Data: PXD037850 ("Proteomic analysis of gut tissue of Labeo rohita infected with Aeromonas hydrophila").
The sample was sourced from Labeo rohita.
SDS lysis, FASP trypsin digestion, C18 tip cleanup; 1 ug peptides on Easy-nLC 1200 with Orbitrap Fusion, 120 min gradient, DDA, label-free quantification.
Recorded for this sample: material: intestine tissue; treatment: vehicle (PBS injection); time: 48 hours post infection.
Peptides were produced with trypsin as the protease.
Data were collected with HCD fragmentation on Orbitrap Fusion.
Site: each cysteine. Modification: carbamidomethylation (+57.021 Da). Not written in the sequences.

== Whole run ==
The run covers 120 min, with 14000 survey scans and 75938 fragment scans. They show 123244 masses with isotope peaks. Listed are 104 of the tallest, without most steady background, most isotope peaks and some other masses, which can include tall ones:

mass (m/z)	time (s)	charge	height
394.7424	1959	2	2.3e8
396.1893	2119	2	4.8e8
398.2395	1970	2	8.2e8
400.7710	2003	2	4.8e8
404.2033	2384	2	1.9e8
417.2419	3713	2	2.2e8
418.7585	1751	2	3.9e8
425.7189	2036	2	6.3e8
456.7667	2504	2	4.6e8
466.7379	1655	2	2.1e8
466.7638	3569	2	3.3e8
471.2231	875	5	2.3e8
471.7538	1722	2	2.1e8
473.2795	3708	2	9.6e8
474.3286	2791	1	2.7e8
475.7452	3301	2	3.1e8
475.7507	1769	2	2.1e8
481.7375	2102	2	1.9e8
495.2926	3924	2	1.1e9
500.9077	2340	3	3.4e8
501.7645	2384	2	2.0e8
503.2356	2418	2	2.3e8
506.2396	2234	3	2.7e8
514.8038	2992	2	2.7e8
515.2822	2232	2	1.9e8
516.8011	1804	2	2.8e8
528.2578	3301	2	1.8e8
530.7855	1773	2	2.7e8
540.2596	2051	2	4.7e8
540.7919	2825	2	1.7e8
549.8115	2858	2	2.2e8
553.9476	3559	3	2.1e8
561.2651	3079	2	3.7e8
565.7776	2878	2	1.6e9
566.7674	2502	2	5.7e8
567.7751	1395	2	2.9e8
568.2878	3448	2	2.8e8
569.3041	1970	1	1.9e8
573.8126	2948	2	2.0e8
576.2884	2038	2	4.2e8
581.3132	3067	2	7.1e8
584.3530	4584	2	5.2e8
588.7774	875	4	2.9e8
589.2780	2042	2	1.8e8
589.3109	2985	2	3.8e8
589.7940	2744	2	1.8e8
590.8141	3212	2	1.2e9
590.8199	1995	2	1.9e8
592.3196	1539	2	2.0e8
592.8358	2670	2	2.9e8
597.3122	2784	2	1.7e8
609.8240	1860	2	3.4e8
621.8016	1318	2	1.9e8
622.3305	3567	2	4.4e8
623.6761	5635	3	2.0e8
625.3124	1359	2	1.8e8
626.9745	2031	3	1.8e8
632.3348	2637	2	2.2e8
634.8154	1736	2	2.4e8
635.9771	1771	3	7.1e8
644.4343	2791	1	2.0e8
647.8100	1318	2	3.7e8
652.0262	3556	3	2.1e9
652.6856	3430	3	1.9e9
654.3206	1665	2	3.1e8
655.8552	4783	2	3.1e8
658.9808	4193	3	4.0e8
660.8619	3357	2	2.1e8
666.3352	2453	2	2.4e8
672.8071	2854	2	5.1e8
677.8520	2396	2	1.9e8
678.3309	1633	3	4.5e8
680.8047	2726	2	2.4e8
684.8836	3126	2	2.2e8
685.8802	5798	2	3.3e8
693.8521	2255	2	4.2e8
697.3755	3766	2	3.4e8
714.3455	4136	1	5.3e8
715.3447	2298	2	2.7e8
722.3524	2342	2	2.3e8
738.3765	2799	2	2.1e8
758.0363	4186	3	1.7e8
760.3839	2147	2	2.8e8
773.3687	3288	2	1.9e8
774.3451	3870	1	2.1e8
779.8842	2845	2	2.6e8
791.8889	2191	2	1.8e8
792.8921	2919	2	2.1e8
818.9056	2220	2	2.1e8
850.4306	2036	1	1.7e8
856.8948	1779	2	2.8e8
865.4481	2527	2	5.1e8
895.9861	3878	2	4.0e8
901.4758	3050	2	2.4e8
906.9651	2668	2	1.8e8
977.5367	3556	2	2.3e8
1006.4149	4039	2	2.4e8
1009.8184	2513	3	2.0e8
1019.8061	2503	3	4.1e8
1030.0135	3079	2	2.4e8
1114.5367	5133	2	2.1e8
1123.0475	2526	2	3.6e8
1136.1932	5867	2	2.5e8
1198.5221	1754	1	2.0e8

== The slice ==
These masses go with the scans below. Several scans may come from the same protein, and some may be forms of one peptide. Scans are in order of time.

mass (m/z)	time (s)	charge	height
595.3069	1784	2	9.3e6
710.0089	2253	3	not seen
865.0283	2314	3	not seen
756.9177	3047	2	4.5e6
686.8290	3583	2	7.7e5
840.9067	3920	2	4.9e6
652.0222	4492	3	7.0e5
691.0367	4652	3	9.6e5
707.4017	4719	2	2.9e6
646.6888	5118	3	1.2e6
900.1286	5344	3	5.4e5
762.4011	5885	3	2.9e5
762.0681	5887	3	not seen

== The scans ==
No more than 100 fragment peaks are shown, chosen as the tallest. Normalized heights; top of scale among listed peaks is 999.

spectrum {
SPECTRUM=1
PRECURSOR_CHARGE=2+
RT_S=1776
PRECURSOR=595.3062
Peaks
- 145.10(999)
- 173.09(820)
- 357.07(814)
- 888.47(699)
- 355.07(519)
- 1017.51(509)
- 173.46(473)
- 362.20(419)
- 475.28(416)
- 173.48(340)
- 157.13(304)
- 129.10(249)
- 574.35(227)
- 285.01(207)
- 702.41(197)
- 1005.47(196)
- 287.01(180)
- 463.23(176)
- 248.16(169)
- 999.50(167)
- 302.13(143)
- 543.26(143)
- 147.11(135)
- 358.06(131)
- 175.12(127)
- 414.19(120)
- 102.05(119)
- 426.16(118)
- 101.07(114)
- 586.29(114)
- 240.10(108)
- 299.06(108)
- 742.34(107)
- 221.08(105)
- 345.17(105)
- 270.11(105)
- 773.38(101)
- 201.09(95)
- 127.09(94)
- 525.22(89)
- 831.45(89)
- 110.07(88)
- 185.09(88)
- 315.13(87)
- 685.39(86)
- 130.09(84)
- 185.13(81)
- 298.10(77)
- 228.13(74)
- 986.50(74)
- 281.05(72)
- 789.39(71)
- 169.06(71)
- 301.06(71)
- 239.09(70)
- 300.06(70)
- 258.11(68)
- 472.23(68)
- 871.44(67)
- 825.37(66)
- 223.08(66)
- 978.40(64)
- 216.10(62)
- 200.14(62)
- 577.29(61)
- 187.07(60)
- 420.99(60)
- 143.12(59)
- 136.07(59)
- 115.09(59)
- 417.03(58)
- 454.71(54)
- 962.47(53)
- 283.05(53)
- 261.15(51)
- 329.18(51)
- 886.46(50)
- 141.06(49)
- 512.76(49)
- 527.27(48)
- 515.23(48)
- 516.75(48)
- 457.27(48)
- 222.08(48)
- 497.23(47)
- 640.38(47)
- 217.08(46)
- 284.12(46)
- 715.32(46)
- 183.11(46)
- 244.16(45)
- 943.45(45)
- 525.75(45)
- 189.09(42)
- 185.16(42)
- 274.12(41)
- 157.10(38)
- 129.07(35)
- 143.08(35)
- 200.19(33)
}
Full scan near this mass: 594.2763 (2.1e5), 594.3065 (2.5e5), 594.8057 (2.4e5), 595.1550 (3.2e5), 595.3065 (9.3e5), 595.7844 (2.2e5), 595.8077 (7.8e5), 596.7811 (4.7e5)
Assigned peaks:
* 147.11 = y1
* 248.16 = y2
* 362.20 = y3
* 475.28 = y4
* 574.35 = y5
* 702.41 = y6
* 831.45 = y7
* 888.47 = y8
* 1017.51 = y9
* 173.09 = b2
* 302.13 = b3
* 715.32 = b7
* 129.10 = y1-H2O
* 130.09 = y1-NH3
* 345.17 = y3-NH3
* 457.27 = y4-H2O
* 685.39 = y6-NH3
* 871.44 = y8-NH3
* 999.50 = y9-H2O
* 284.12 = b3-H2O
* 145.10 = a2
* 586.29 = p-H2O^2
* 169.06 = internal-EG-H2O
* 187.07 = internal-EG
* 200.14 = internal-QV-CO
* 201.09 = internal-AE
* 216.10 = internal-NT
* 228.13 = internal-QV
* 240.10 = internal-EQ-H2O
* 258.11 = internal-EQ
* 315.13 = internal-GEQ
* 329.18 = internal-INT
* 414.19 = internal-GEQV
* 101.07 = imm. Q
* 102.05 = imm. E
Match: TAEGEQVINTK
Probability: 99%

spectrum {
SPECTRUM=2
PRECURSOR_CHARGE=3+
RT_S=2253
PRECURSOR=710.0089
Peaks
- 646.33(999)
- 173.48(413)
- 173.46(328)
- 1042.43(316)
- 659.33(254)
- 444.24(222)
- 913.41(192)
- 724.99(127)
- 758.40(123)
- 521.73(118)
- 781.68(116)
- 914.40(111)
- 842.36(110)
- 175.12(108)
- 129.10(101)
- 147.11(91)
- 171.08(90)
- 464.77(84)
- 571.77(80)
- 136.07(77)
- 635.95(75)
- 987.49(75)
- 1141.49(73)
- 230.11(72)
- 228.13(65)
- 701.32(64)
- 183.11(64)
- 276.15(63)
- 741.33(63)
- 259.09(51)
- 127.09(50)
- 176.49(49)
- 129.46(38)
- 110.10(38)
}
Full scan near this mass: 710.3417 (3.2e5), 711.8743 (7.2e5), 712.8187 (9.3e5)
Assigned peaks:
* 147.11 = y1
* 276.15 = y2
* 444.24 = y4
* 659.33 = y7
* 758.40 = y8
* 987.49 = y10
* 842.36 = b8
* 913.41 = b9
* 1042.43 = b10
* 521.73 = b10^2
* 1141.49 = b11
* 129.10 = y1-H2O
* 230.11 = internal-SAA
Match: RPEEDGSAAEVTQVGSAPAEK
Probability: 90%

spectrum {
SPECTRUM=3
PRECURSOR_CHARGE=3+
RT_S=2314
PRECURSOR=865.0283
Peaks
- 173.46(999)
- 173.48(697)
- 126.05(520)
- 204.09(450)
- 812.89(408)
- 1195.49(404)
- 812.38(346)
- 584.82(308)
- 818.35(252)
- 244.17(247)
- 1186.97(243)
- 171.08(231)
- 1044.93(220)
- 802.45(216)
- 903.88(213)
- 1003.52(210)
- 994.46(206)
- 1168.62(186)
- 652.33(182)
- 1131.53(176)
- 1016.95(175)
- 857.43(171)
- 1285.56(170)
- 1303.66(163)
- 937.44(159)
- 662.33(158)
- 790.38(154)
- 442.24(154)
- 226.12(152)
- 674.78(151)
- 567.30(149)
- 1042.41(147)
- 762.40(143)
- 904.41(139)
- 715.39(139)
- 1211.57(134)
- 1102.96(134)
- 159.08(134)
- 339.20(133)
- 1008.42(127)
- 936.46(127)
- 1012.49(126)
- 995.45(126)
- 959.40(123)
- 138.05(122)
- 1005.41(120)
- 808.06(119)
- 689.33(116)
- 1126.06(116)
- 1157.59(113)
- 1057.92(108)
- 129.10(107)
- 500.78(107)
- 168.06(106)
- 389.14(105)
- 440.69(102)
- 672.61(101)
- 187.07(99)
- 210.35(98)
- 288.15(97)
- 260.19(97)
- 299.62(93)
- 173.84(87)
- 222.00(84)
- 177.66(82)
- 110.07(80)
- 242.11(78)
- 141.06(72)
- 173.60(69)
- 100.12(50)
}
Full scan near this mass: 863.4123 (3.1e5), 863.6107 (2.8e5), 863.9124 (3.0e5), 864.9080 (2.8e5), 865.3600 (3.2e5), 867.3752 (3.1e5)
Assigned peaks: no assignments
Match: no confident match

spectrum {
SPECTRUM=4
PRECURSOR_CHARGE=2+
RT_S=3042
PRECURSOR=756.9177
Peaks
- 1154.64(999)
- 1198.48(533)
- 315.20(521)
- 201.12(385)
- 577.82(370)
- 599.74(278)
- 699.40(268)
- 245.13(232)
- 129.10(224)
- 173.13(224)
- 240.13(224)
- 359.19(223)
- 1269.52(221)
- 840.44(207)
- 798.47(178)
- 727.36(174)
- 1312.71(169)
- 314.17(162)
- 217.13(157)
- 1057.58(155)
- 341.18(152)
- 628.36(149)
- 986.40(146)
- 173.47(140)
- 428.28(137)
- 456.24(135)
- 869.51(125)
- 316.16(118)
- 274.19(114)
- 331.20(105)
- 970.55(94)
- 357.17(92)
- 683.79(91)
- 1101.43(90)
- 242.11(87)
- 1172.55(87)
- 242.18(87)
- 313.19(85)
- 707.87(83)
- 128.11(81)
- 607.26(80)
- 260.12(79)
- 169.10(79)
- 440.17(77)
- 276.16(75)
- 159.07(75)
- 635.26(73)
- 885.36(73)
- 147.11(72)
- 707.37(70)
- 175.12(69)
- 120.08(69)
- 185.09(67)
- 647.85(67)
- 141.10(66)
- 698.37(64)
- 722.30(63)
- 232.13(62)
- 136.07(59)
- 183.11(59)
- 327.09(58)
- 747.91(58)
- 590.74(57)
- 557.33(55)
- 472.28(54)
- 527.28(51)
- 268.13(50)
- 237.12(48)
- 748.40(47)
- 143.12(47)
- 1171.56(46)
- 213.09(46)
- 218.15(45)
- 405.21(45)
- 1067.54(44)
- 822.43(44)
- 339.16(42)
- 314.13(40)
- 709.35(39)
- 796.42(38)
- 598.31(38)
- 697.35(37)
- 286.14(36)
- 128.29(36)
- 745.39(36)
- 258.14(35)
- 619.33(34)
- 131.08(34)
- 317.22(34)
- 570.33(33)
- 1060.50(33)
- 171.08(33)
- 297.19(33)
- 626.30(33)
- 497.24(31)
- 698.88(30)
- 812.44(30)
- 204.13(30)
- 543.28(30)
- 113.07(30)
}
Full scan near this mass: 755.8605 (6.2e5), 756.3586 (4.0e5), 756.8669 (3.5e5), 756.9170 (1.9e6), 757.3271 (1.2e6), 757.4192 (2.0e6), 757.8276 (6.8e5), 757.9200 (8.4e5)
Assigned peaks:
* 147.11 = y1
* 218.15 = y2
* 315.20 = y3
* 428.28 = y4
* 557.33 = y5
* 628.36 = y6
* 699.40 = y7
* 798.47 = y8
* 869.51 = y9
* 970.55 = y10
* 1057.58 = y11
* 1154.64 = y12
* 577.82 = y12^2
* 1312.71 = y14
* 707.37 = y15^2
* 201.12 = b2
* 258.14 = b3
* 359.19 = b4
* 456.24 = b5
* 543.28 = b6
* 129.10 = y1-H2O
* 297.19 = y3-H2O
* 619.33 = y13-H2O^2
* 647.85 = y14-H2O^2
* 698.37 = y15-H2O^2
* 183.11 = b2-H2O
* 240.13 = b3-H2O
* 341.18 = b4-H2O
* 626.30 = b7-H2O
* 697.35 = b8-H2O
* 796.42 = b9-H2O
* 1067.54 = b12-H2O
* 173.13 = a2
* 331.20 = a4
* 747.91 = p-H2O^2
* 748.40 = p-NH3^2
* 131.08 = internal-TG-CO
* 141.10 = internal-PA-CO
* 159.07 = internal-TG
* 169.10 = internal-PA
* 185.09 = internal-PS
* 242.11 = internal-TGT-H2O
* 260.12 = internal-TGT
* 268.13 = internal-TPS-H2O
* 286.14 = internal-TPS
* 313.19 = internal-AVAA
* 314.17 = internal-AEI
* 357.17 = internal-TGTP
* 527.28 = internal-PSTAVA
* 707.87 = y15^2+i
Match: VTGTPSTAVAAEIPAK
Probability: 99%
Looks chimeric with: FPAPDTYDSDETR, 2+, precursor 757.32. Ions: y1 175.12, b2 245.13, y2 276.16, b3 316.16, y3 405.21, y5 607.26, y8 986.40, y9 1101.43, y10 1198.48, y11 1269.52

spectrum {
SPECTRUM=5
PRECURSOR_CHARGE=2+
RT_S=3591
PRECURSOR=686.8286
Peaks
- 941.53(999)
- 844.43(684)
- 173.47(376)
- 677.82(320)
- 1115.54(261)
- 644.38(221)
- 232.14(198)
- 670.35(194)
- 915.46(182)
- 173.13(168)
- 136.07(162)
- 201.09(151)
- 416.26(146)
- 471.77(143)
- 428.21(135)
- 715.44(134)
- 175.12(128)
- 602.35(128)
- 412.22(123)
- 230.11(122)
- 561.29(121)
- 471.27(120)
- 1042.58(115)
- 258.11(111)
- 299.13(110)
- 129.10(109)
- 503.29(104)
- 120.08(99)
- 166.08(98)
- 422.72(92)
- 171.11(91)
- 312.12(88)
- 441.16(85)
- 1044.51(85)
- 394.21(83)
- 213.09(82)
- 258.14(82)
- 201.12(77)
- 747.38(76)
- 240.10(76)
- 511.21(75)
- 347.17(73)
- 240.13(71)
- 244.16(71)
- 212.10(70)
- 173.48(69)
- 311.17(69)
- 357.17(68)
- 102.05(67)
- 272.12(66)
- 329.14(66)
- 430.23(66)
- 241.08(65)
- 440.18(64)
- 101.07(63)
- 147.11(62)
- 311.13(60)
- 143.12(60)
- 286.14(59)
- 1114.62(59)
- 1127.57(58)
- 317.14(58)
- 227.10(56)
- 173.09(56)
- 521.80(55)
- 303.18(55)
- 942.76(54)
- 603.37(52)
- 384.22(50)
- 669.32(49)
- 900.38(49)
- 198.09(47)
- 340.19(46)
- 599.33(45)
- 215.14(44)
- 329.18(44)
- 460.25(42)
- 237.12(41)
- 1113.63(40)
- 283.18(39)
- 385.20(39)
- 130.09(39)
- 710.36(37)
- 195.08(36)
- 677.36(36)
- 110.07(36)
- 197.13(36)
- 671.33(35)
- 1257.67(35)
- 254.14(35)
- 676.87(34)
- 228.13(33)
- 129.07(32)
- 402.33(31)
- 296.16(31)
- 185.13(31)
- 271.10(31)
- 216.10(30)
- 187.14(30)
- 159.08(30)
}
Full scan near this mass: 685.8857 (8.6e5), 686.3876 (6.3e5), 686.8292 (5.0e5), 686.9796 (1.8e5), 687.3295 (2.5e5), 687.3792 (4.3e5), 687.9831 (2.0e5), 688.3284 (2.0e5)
Assigned peaks:
* 175.12 = y1
* 232.14 = y2
* 347.17 = y3
* 460.25 = y4
* 561.29 = y5
* 747.38 = y6
* 844.43 = y7
* 422.72 = y7^2
* 915.46 = y8
* 1044.51 = y9
* 1115.54 = y10
* 258.11 = b2
* 329.14 = b3
* 240.10 = b2-H2O
* 241.08 = b2-NH3
* 311.13 = b3-H2O
* 312.12 = b3-NH3
* 440.18 = b4-H2O
* 441.16 = b4-NH3
* 511.21 = b5-H2O
* 101.07 = a1
* 230.11 = a2
* 677.82 = p-H2O^2
* 272.12 = internal-AEA
* 102.05 = imm. E
Match: QEAEAPWTLDGR
Probability: 99%
Looks chimeric with: LGSATPELVSLQR, 2+, precursor 685.88. Ions: b2 171.11, b3 258.14, y2 303.18, y3 416.26, b5 430.23, y4 503.29, y5 602.35, y6 715.44, y8 941.53, y9 1042.58, y12 1257.67

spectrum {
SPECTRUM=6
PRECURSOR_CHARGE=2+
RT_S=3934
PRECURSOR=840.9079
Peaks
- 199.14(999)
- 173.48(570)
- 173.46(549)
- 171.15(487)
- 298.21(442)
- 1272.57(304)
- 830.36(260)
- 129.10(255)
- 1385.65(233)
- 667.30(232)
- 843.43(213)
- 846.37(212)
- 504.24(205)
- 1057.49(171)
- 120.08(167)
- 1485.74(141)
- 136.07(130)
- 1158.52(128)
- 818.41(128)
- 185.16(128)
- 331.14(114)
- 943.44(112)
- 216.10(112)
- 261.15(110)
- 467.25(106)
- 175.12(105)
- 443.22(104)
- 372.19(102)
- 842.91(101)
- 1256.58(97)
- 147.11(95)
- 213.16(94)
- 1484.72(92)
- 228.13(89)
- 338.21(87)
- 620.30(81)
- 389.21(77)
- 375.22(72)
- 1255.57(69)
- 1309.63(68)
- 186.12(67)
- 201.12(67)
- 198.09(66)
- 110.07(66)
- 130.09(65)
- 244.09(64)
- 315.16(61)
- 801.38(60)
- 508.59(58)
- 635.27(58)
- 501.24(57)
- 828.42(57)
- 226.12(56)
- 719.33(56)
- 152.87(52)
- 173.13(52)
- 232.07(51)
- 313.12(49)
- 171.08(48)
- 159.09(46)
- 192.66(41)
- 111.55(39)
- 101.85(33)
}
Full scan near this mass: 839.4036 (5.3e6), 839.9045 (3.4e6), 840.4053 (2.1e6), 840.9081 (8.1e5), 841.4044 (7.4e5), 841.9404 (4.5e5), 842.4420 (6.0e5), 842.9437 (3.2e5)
Assigned peaks: no assignments
Match: not identified

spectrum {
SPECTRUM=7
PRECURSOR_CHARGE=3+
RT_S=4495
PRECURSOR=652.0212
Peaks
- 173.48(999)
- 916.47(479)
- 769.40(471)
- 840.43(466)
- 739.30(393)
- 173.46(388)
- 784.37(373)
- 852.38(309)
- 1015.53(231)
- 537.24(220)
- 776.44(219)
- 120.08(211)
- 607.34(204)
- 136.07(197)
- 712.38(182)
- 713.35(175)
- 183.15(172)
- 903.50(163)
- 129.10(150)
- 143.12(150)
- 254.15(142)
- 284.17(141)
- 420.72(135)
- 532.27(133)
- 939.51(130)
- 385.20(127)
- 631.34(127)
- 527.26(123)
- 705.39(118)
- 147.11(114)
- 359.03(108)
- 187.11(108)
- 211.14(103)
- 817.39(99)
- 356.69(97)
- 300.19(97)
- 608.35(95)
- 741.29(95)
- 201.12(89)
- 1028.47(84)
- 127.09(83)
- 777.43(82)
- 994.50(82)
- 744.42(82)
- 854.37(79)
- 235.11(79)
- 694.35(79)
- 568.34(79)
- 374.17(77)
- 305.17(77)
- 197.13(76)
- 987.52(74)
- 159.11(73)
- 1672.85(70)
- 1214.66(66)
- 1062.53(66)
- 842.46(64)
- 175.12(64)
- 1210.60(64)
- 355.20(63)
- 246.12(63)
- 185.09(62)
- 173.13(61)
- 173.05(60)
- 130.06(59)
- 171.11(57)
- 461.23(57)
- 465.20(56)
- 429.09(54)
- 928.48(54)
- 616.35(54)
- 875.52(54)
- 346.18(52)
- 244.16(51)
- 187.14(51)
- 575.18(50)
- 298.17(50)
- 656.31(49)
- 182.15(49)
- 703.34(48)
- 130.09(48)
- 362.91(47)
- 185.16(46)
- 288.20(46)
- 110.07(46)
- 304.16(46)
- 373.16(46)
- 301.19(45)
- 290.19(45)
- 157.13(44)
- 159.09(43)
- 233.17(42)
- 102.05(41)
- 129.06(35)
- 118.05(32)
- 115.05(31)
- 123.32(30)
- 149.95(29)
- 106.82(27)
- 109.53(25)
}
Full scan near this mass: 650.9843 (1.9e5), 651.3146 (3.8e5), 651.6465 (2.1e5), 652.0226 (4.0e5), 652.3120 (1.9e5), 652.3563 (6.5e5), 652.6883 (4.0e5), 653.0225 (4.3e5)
Assigned peaks:
* 147.11 = y1
* 284.17 = y2
* 355.20 = y3
* 712.38 = y6
* 356.69 = y6^2
* 769.40 = y7
* 385.20 = y7^2
* 840.43 = y8
* 420.72 = y8^2
* 939.51 = y9
* 1210.60 = y12
* 197.13 = b2
* 631.34 = b6
* 744.42 = b7
* 916.47 = b9
* 1015.53 = b10
* 129.10 = y1-H2O
* 130.09 = y1-NH3
* 705.39 = y7-CH4SO
* 776.44 = y8-CH4SO
* 298.17 = internal-PSI
* 461.23 = internal-PSIY
* 532.27 = internal-PSIYA
* 110.07 = imm. H
* 136.07 = imm. Y
Match: VPSIYAIGDVVAGPM[Oxidation]LAHK
Probability: 99%

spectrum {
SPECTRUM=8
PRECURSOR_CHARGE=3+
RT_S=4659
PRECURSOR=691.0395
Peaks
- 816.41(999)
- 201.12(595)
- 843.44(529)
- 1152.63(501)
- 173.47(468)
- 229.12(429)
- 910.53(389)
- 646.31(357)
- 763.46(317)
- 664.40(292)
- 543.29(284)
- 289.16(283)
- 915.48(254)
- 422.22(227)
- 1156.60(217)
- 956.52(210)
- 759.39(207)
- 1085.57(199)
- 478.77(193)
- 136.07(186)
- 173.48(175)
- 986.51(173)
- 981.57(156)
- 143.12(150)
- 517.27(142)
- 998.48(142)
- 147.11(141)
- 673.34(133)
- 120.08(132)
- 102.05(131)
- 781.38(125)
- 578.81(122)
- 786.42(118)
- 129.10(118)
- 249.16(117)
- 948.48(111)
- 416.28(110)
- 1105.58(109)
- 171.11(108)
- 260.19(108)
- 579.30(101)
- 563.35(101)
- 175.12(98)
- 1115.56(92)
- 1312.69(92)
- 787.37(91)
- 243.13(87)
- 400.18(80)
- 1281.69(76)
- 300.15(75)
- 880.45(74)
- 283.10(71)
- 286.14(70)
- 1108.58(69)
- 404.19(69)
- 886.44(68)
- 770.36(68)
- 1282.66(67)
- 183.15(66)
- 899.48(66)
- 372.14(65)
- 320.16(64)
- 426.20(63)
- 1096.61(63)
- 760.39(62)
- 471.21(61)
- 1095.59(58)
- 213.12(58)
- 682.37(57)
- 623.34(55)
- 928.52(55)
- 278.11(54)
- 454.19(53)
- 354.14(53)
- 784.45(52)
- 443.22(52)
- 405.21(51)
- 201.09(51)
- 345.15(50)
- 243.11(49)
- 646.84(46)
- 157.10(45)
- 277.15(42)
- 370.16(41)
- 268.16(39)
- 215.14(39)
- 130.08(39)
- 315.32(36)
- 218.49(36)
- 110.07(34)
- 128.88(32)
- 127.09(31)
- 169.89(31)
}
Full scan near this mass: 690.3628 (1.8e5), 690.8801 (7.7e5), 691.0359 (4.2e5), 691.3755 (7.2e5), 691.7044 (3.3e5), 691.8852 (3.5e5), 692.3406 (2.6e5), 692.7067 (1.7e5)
Assigned peaks:
* 175.12 = y1
* 289.16 = y2
* 404.19 = y3
* 517.27 = y4
* 646.31 = y5
* 759.39 = y6
* 816.41 = y7
* 915.48 = y8
* 986.51 = y9
* 1115.56 = y10
* 673.34 = b6
* 786.42 = b7
* 843.44 = b8
* 422.22 = b8^2
* 956.52 = b9
* 478.77 = b9^2
* 1085.57 = b10
* 543.29 = b10^2
* 1156.60 = b11
* 578.81 = b11^2
* 1312.69 = b13
* 129.10 = internal-VG-CO
* 143.12 = internal-LG-CO
* 157.10 = internal-VG
* 171.11 = internal-LG
* 201.09 = internal-EA
* 215.14 = internal-LE-CO
* 243.13 = internal-LE
* 300.15 = internal-GLE
* 102.05 = imm. E
* 120.08 = imm. F
Match: RPFTGNLGLEAVGIELDNR
Probability: 99%
Looks chimeric with: VEGNAFVTFGVIK, 2+, precursor 690.88. Ions: y1 147.11, b2 229.12, y2 260.19, b3 286.14, b4 400.18, y4 416.28, b5 471.21, y5 563.35, y6 664.40, y7 763.46, y8 910.53, y9 981.57, y11 1152.63

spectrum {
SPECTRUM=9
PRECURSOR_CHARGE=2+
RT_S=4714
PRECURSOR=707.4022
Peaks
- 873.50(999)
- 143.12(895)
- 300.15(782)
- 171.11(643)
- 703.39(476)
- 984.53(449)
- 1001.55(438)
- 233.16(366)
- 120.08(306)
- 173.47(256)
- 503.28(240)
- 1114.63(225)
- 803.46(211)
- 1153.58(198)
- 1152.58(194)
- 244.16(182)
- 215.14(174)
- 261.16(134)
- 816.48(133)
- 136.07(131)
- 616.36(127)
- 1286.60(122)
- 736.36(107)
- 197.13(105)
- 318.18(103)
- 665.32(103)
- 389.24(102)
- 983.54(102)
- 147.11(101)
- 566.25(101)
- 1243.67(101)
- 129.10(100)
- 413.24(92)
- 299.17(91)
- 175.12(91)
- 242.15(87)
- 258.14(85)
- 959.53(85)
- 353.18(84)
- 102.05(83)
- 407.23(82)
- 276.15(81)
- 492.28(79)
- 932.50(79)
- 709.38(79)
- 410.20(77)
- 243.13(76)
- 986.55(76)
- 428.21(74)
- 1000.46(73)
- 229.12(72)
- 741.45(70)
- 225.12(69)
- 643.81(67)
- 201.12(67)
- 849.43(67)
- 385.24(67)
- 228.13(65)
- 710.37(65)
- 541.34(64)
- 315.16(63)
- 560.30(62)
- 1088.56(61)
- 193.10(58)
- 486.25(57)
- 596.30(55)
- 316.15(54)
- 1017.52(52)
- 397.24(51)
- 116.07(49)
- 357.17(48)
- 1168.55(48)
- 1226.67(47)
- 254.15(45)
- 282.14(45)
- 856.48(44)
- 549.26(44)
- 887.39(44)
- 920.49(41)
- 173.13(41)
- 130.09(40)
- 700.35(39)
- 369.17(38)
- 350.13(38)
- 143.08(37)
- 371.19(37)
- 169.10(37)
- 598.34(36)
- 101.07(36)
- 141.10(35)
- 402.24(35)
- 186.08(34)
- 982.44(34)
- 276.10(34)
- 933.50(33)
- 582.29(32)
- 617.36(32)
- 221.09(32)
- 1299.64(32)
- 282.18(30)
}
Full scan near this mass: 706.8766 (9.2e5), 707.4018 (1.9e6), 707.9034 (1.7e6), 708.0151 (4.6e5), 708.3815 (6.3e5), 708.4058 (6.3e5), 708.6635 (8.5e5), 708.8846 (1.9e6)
Assigned peaks:
* 147.11 = y1
* 276.15 = y2
* 389.24 = y3
* 503.28 = y4
* 616.36 = y5
* 703.39 = y6
* 816.48 = y7
* 873.50 = y8
* 1001.55 = y9
* 1114.63 = y10
* 1243.67 = y11
* 171.11 = b2
* 300.15 = b3
* 413.24 = b4
* 129.10 = y1-H2O
* 130.09 = y1-NH3
* 258.14 = y2-H2O
* 486.25 = y4-NH3
* 856.48 = y8-NH3
* 983.54 = y9-H2O
* 984.53 = y9-NH3
* 492.28 = y9-H2O^2
* 282.14 = b3-H2O
* 143.12 = a2
* 385.24 = a4
* 173.13 = internal-IS-CO
* 186.08 = internal-QG
* 201.12 = internal-IS
* 215.14 = internal-IE-CO
* 225.12 = internal-IE-H2O
* 228.13 = internal-LN
* 242.15 = internal-IQ
* 243.13 = internal-IE
* 299.17 = internal-IQG
* 315.16 = internal-SLN
* 353.18 = internal-EIQ-H2O
* 357.17 = internal-NLE
* 371.19 = internal-EIQ
* 428.21 = internal-EIQG
* 101.07 = imm. Q
* 102.05 = imm. E
Match: GIEIQGISLNLEK
Probability: 99%
Looks chimeric with: LFGYEPSVLYPK, 2+, precursor 706.88. Ions: y2 244.16, b2 261.16, b3 318.18, y3 407.23, y7 803.46, y8 932.50, y10 1152.58, y11 1299.64

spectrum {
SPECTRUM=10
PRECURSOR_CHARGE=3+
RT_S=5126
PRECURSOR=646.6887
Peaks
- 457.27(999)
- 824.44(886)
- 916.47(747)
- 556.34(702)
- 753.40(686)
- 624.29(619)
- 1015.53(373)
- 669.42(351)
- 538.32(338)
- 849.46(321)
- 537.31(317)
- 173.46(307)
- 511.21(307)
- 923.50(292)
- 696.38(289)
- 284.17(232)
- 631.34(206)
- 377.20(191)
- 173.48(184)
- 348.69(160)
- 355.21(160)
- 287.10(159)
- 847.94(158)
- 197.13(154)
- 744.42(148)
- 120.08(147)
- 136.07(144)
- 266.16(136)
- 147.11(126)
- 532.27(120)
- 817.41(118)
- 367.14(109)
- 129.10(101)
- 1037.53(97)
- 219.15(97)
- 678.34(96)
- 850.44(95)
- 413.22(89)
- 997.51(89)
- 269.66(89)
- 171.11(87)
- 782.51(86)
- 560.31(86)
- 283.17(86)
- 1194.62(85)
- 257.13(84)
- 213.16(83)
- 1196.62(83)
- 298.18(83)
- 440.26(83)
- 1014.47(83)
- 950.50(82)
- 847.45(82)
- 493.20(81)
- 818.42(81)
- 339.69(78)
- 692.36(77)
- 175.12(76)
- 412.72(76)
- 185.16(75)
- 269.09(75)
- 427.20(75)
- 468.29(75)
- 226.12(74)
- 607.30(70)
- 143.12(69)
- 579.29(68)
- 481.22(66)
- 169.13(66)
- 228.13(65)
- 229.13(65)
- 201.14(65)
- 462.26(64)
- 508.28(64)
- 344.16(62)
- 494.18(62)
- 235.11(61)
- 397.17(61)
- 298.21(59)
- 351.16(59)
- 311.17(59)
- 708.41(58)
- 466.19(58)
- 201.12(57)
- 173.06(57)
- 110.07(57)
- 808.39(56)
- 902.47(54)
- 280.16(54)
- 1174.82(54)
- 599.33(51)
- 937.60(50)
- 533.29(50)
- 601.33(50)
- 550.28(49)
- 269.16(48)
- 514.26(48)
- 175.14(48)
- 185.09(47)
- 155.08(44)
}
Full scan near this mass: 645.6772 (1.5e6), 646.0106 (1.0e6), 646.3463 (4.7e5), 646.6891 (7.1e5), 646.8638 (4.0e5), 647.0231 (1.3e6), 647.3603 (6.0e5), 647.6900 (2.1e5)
Compared with scan 7, the neutral mass is about 16.00 Da lighter. Recurring here: scan 7's b2, b6, b7, b9, b10, y1, y2 and y3. Moved by the same mass, divided by the ion's charge: that scan's y6 to 696.38, y6^2 to 348.69, y7 to 753.40, y7^2 to 377.20, y8 to 824.44.
Assigned peaks:
* 147.11 = y1
* 284.17 = y2
* 355.21 = y3
* 468.29 = y4
* 599.33 = y5
* 696.38 = y6
* 348.69 = y6^2
* 753.40 = y7
* 377.20 = y7^2
* 824.44 = y8
* 412.72 = y8^2
* 923.50 = y9
* 462.26 = y9^2
* 1194.62 = y12
* 197.13 = b2
* 560.31 = b5
* 631.34 = b6
* 744.42 = b7
* 916.47 = b9
* 1015.53 = b10
* 129.10 = y1-H2O
* 266.16 = y2-H2O
* 169.13 = a2
* 226.12 = internal-AGP
* 228.13 = internal-VAG
* 280.16 = internal-PSI-H2O
* 298.18 = internal-PSI
* 413.22 = internal-PMLA
* 532.27 = internal-PSIYA
* 110.07 = imm. H
* 136.07 = imm. Y
Match: VPSIYAIGDVVAGPMLAHK
Probability: 99%

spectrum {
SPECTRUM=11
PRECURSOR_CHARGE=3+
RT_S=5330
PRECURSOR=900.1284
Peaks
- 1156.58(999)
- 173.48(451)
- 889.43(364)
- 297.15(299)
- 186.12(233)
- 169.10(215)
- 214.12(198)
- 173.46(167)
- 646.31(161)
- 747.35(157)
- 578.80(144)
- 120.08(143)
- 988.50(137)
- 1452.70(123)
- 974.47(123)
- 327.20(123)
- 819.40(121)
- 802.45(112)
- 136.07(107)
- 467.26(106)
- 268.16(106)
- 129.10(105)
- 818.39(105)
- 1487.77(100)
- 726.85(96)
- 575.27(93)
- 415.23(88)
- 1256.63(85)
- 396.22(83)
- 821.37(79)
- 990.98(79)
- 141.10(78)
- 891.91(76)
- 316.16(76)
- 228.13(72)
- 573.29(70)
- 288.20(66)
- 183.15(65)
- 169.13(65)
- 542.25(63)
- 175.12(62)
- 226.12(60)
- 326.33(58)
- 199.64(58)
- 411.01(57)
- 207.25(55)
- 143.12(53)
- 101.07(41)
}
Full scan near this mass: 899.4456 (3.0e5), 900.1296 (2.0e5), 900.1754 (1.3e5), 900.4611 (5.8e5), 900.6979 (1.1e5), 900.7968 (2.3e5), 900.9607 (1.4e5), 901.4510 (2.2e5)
Assigned peaks:
* 175.12 = y1
* 575.27 = y5
* 646.31 = y6
* 747.35 = y7
* 818.39 = y8
* 889.43 = y9
* 988.50 = y10
* 1156.58 = y12
* 578.80 = y12^2
* 214.12 = b2
* 327.20 = b3
* 802.45 = b8
* 396.22 = b4-H2O
* 467.26 = b5-H2O
* 186.12 = a2
* 141.10 = internal-PA-CO
* 169.10 = internal-PA
* 228.13 = internal-QV
* 268.16 = internal-VPA
* 297.15 = internal-PAQ
* 101.07 = imm. Q
* 120.08 = imm. F
Match: NVISAFGLSEEPAQVPAVAATAAAEER
Probability: 90%

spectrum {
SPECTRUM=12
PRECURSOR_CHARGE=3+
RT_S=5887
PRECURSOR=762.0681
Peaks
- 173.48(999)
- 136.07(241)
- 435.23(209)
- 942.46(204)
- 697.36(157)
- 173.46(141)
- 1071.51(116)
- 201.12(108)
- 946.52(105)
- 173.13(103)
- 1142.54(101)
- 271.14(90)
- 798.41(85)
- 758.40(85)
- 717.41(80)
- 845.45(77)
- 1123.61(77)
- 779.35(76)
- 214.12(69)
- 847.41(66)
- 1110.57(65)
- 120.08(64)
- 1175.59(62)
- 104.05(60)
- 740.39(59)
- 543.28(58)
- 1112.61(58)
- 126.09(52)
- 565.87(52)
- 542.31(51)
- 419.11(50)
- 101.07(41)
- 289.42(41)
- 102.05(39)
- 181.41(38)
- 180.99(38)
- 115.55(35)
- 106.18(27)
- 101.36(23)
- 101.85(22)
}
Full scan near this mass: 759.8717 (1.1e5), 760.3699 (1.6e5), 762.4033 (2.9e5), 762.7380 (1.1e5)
Assigned peaks:
* 435.23 = y3
* 697.36 = y5
* 798.41 = y6
* 942.46 = y8
* 1071.51 = y9
* 1142.54 = y10
* 201.12 = b2
* 758.40 = b8
* 740.39 = b8-H2O
* 173.13 = a2
* 271.14 = internal-GNV
* 102.05 = imm. E
* 136.07 = imm. Y
Match: SLSSLGNVISALAEGSTYVPYR
Probability: 90%

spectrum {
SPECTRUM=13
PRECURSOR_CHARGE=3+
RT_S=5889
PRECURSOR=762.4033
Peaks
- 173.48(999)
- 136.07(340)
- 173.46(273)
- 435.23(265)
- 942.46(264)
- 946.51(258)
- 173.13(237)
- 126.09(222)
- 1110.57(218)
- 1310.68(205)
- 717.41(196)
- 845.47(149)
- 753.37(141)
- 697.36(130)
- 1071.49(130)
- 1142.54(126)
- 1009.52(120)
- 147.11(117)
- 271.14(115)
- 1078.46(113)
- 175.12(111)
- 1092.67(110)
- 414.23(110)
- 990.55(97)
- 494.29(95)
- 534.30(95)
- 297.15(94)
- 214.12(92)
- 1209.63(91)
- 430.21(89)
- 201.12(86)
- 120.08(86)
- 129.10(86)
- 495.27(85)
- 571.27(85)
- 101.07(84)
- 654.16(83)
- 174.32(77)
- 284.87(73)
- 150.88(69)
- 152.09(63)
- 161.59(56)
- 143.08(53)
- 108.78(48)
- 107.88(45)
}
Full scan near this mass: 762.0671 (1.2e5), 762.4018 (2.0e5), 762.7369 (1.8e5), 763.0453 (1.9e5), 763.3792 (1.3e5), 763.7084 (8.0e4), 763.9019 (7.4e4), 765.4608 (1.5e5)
Assigned peaks:
* 175.12 = y1
* 435.23 = y3
* 534.30 = y4
* 697.36 = y5
* 942.46 = y8
* 1071.49 = y9
* 1142.54 = y10
* 201.12 = b2
* 173.13 = a2
* 271.14 = internal-GNV
* 414.23 = internal-NVIS
* 136.07 = imm. Y
Match: SLSSLGNVISALAEGSTYVPYR picked at isotope +1
Probability: 90%

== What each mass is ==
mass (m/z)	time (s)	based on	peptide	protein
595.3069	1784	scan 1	TAEGEQVINTK	Dihydrolipoyl dehydrogenase (A0ABQ8LEW6)
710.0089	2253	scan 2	RPEEDGSAAEVTQVGSAPAEK	LYRIC-like isoform X2 (A0A498MZF4)
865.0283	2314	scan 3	not assigned	-
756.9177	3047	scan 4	VTGTPSTAVAAEIPAK	LYRIC-like isoform X2 (A0A498MZF4)
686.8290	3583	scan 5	QEAEAPWTLDGR	LYRIC-like isoform X2 (A0A498MZF4)
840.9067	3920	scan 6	not assigned	-
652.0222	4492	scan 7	VPSIYAIGDVVAGPM[Oxidation]LAHK	Dihydrolipoyl dehydrogenase (A0ABQ8LEW6)
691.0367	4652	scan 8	RPFTGNLGLEAVGIELDNR	Dihydrolipoyl dehydrogenase (A0ABQ8LEW6)
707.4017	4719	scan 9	GIEIQGISLNLEK	Dihydrolipoyl dehydrogenase (A0ABQ8LEW6)
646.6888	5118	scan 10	VPSIYAIGDVVAGPMLAHK	Dihydrolipoyl dehydrogenase (A0ABQ8LEW6)
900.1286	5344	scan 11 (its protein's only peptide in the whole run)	NVISAFGLSEEPAQVPAVAATAAAEER	TFG isoform X1 (A0A498NEM1) (rests on one peptide)
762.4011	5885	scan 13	SLSSLGNVISALAEGSTYVPYR picked at isotope +1	Kinesin-1 heavy chain (A0A498M763)
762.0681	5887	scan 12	SLSSLGNVISALAEGSTYVPYR	Kinesin-1 heavy chain (A0A498M763)

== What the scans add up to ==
- Scans 1, 7, 8, 9 and 10: 4 peptides of Dihydrolipoyl dehydrogenase (H4Q32_018335, A0ABQ8LEW6). These scans cover residues 109-121, 165-175, 314-332 and 345-363 of its 507 residues.
- Scans 2, 4 and 5: 3 peptides of LYRIC-like isoform X2 (ROHU_000694, A0A498MZF4). These scans cover residues 80-95, 320-331 and 442-462 of its 511 residues.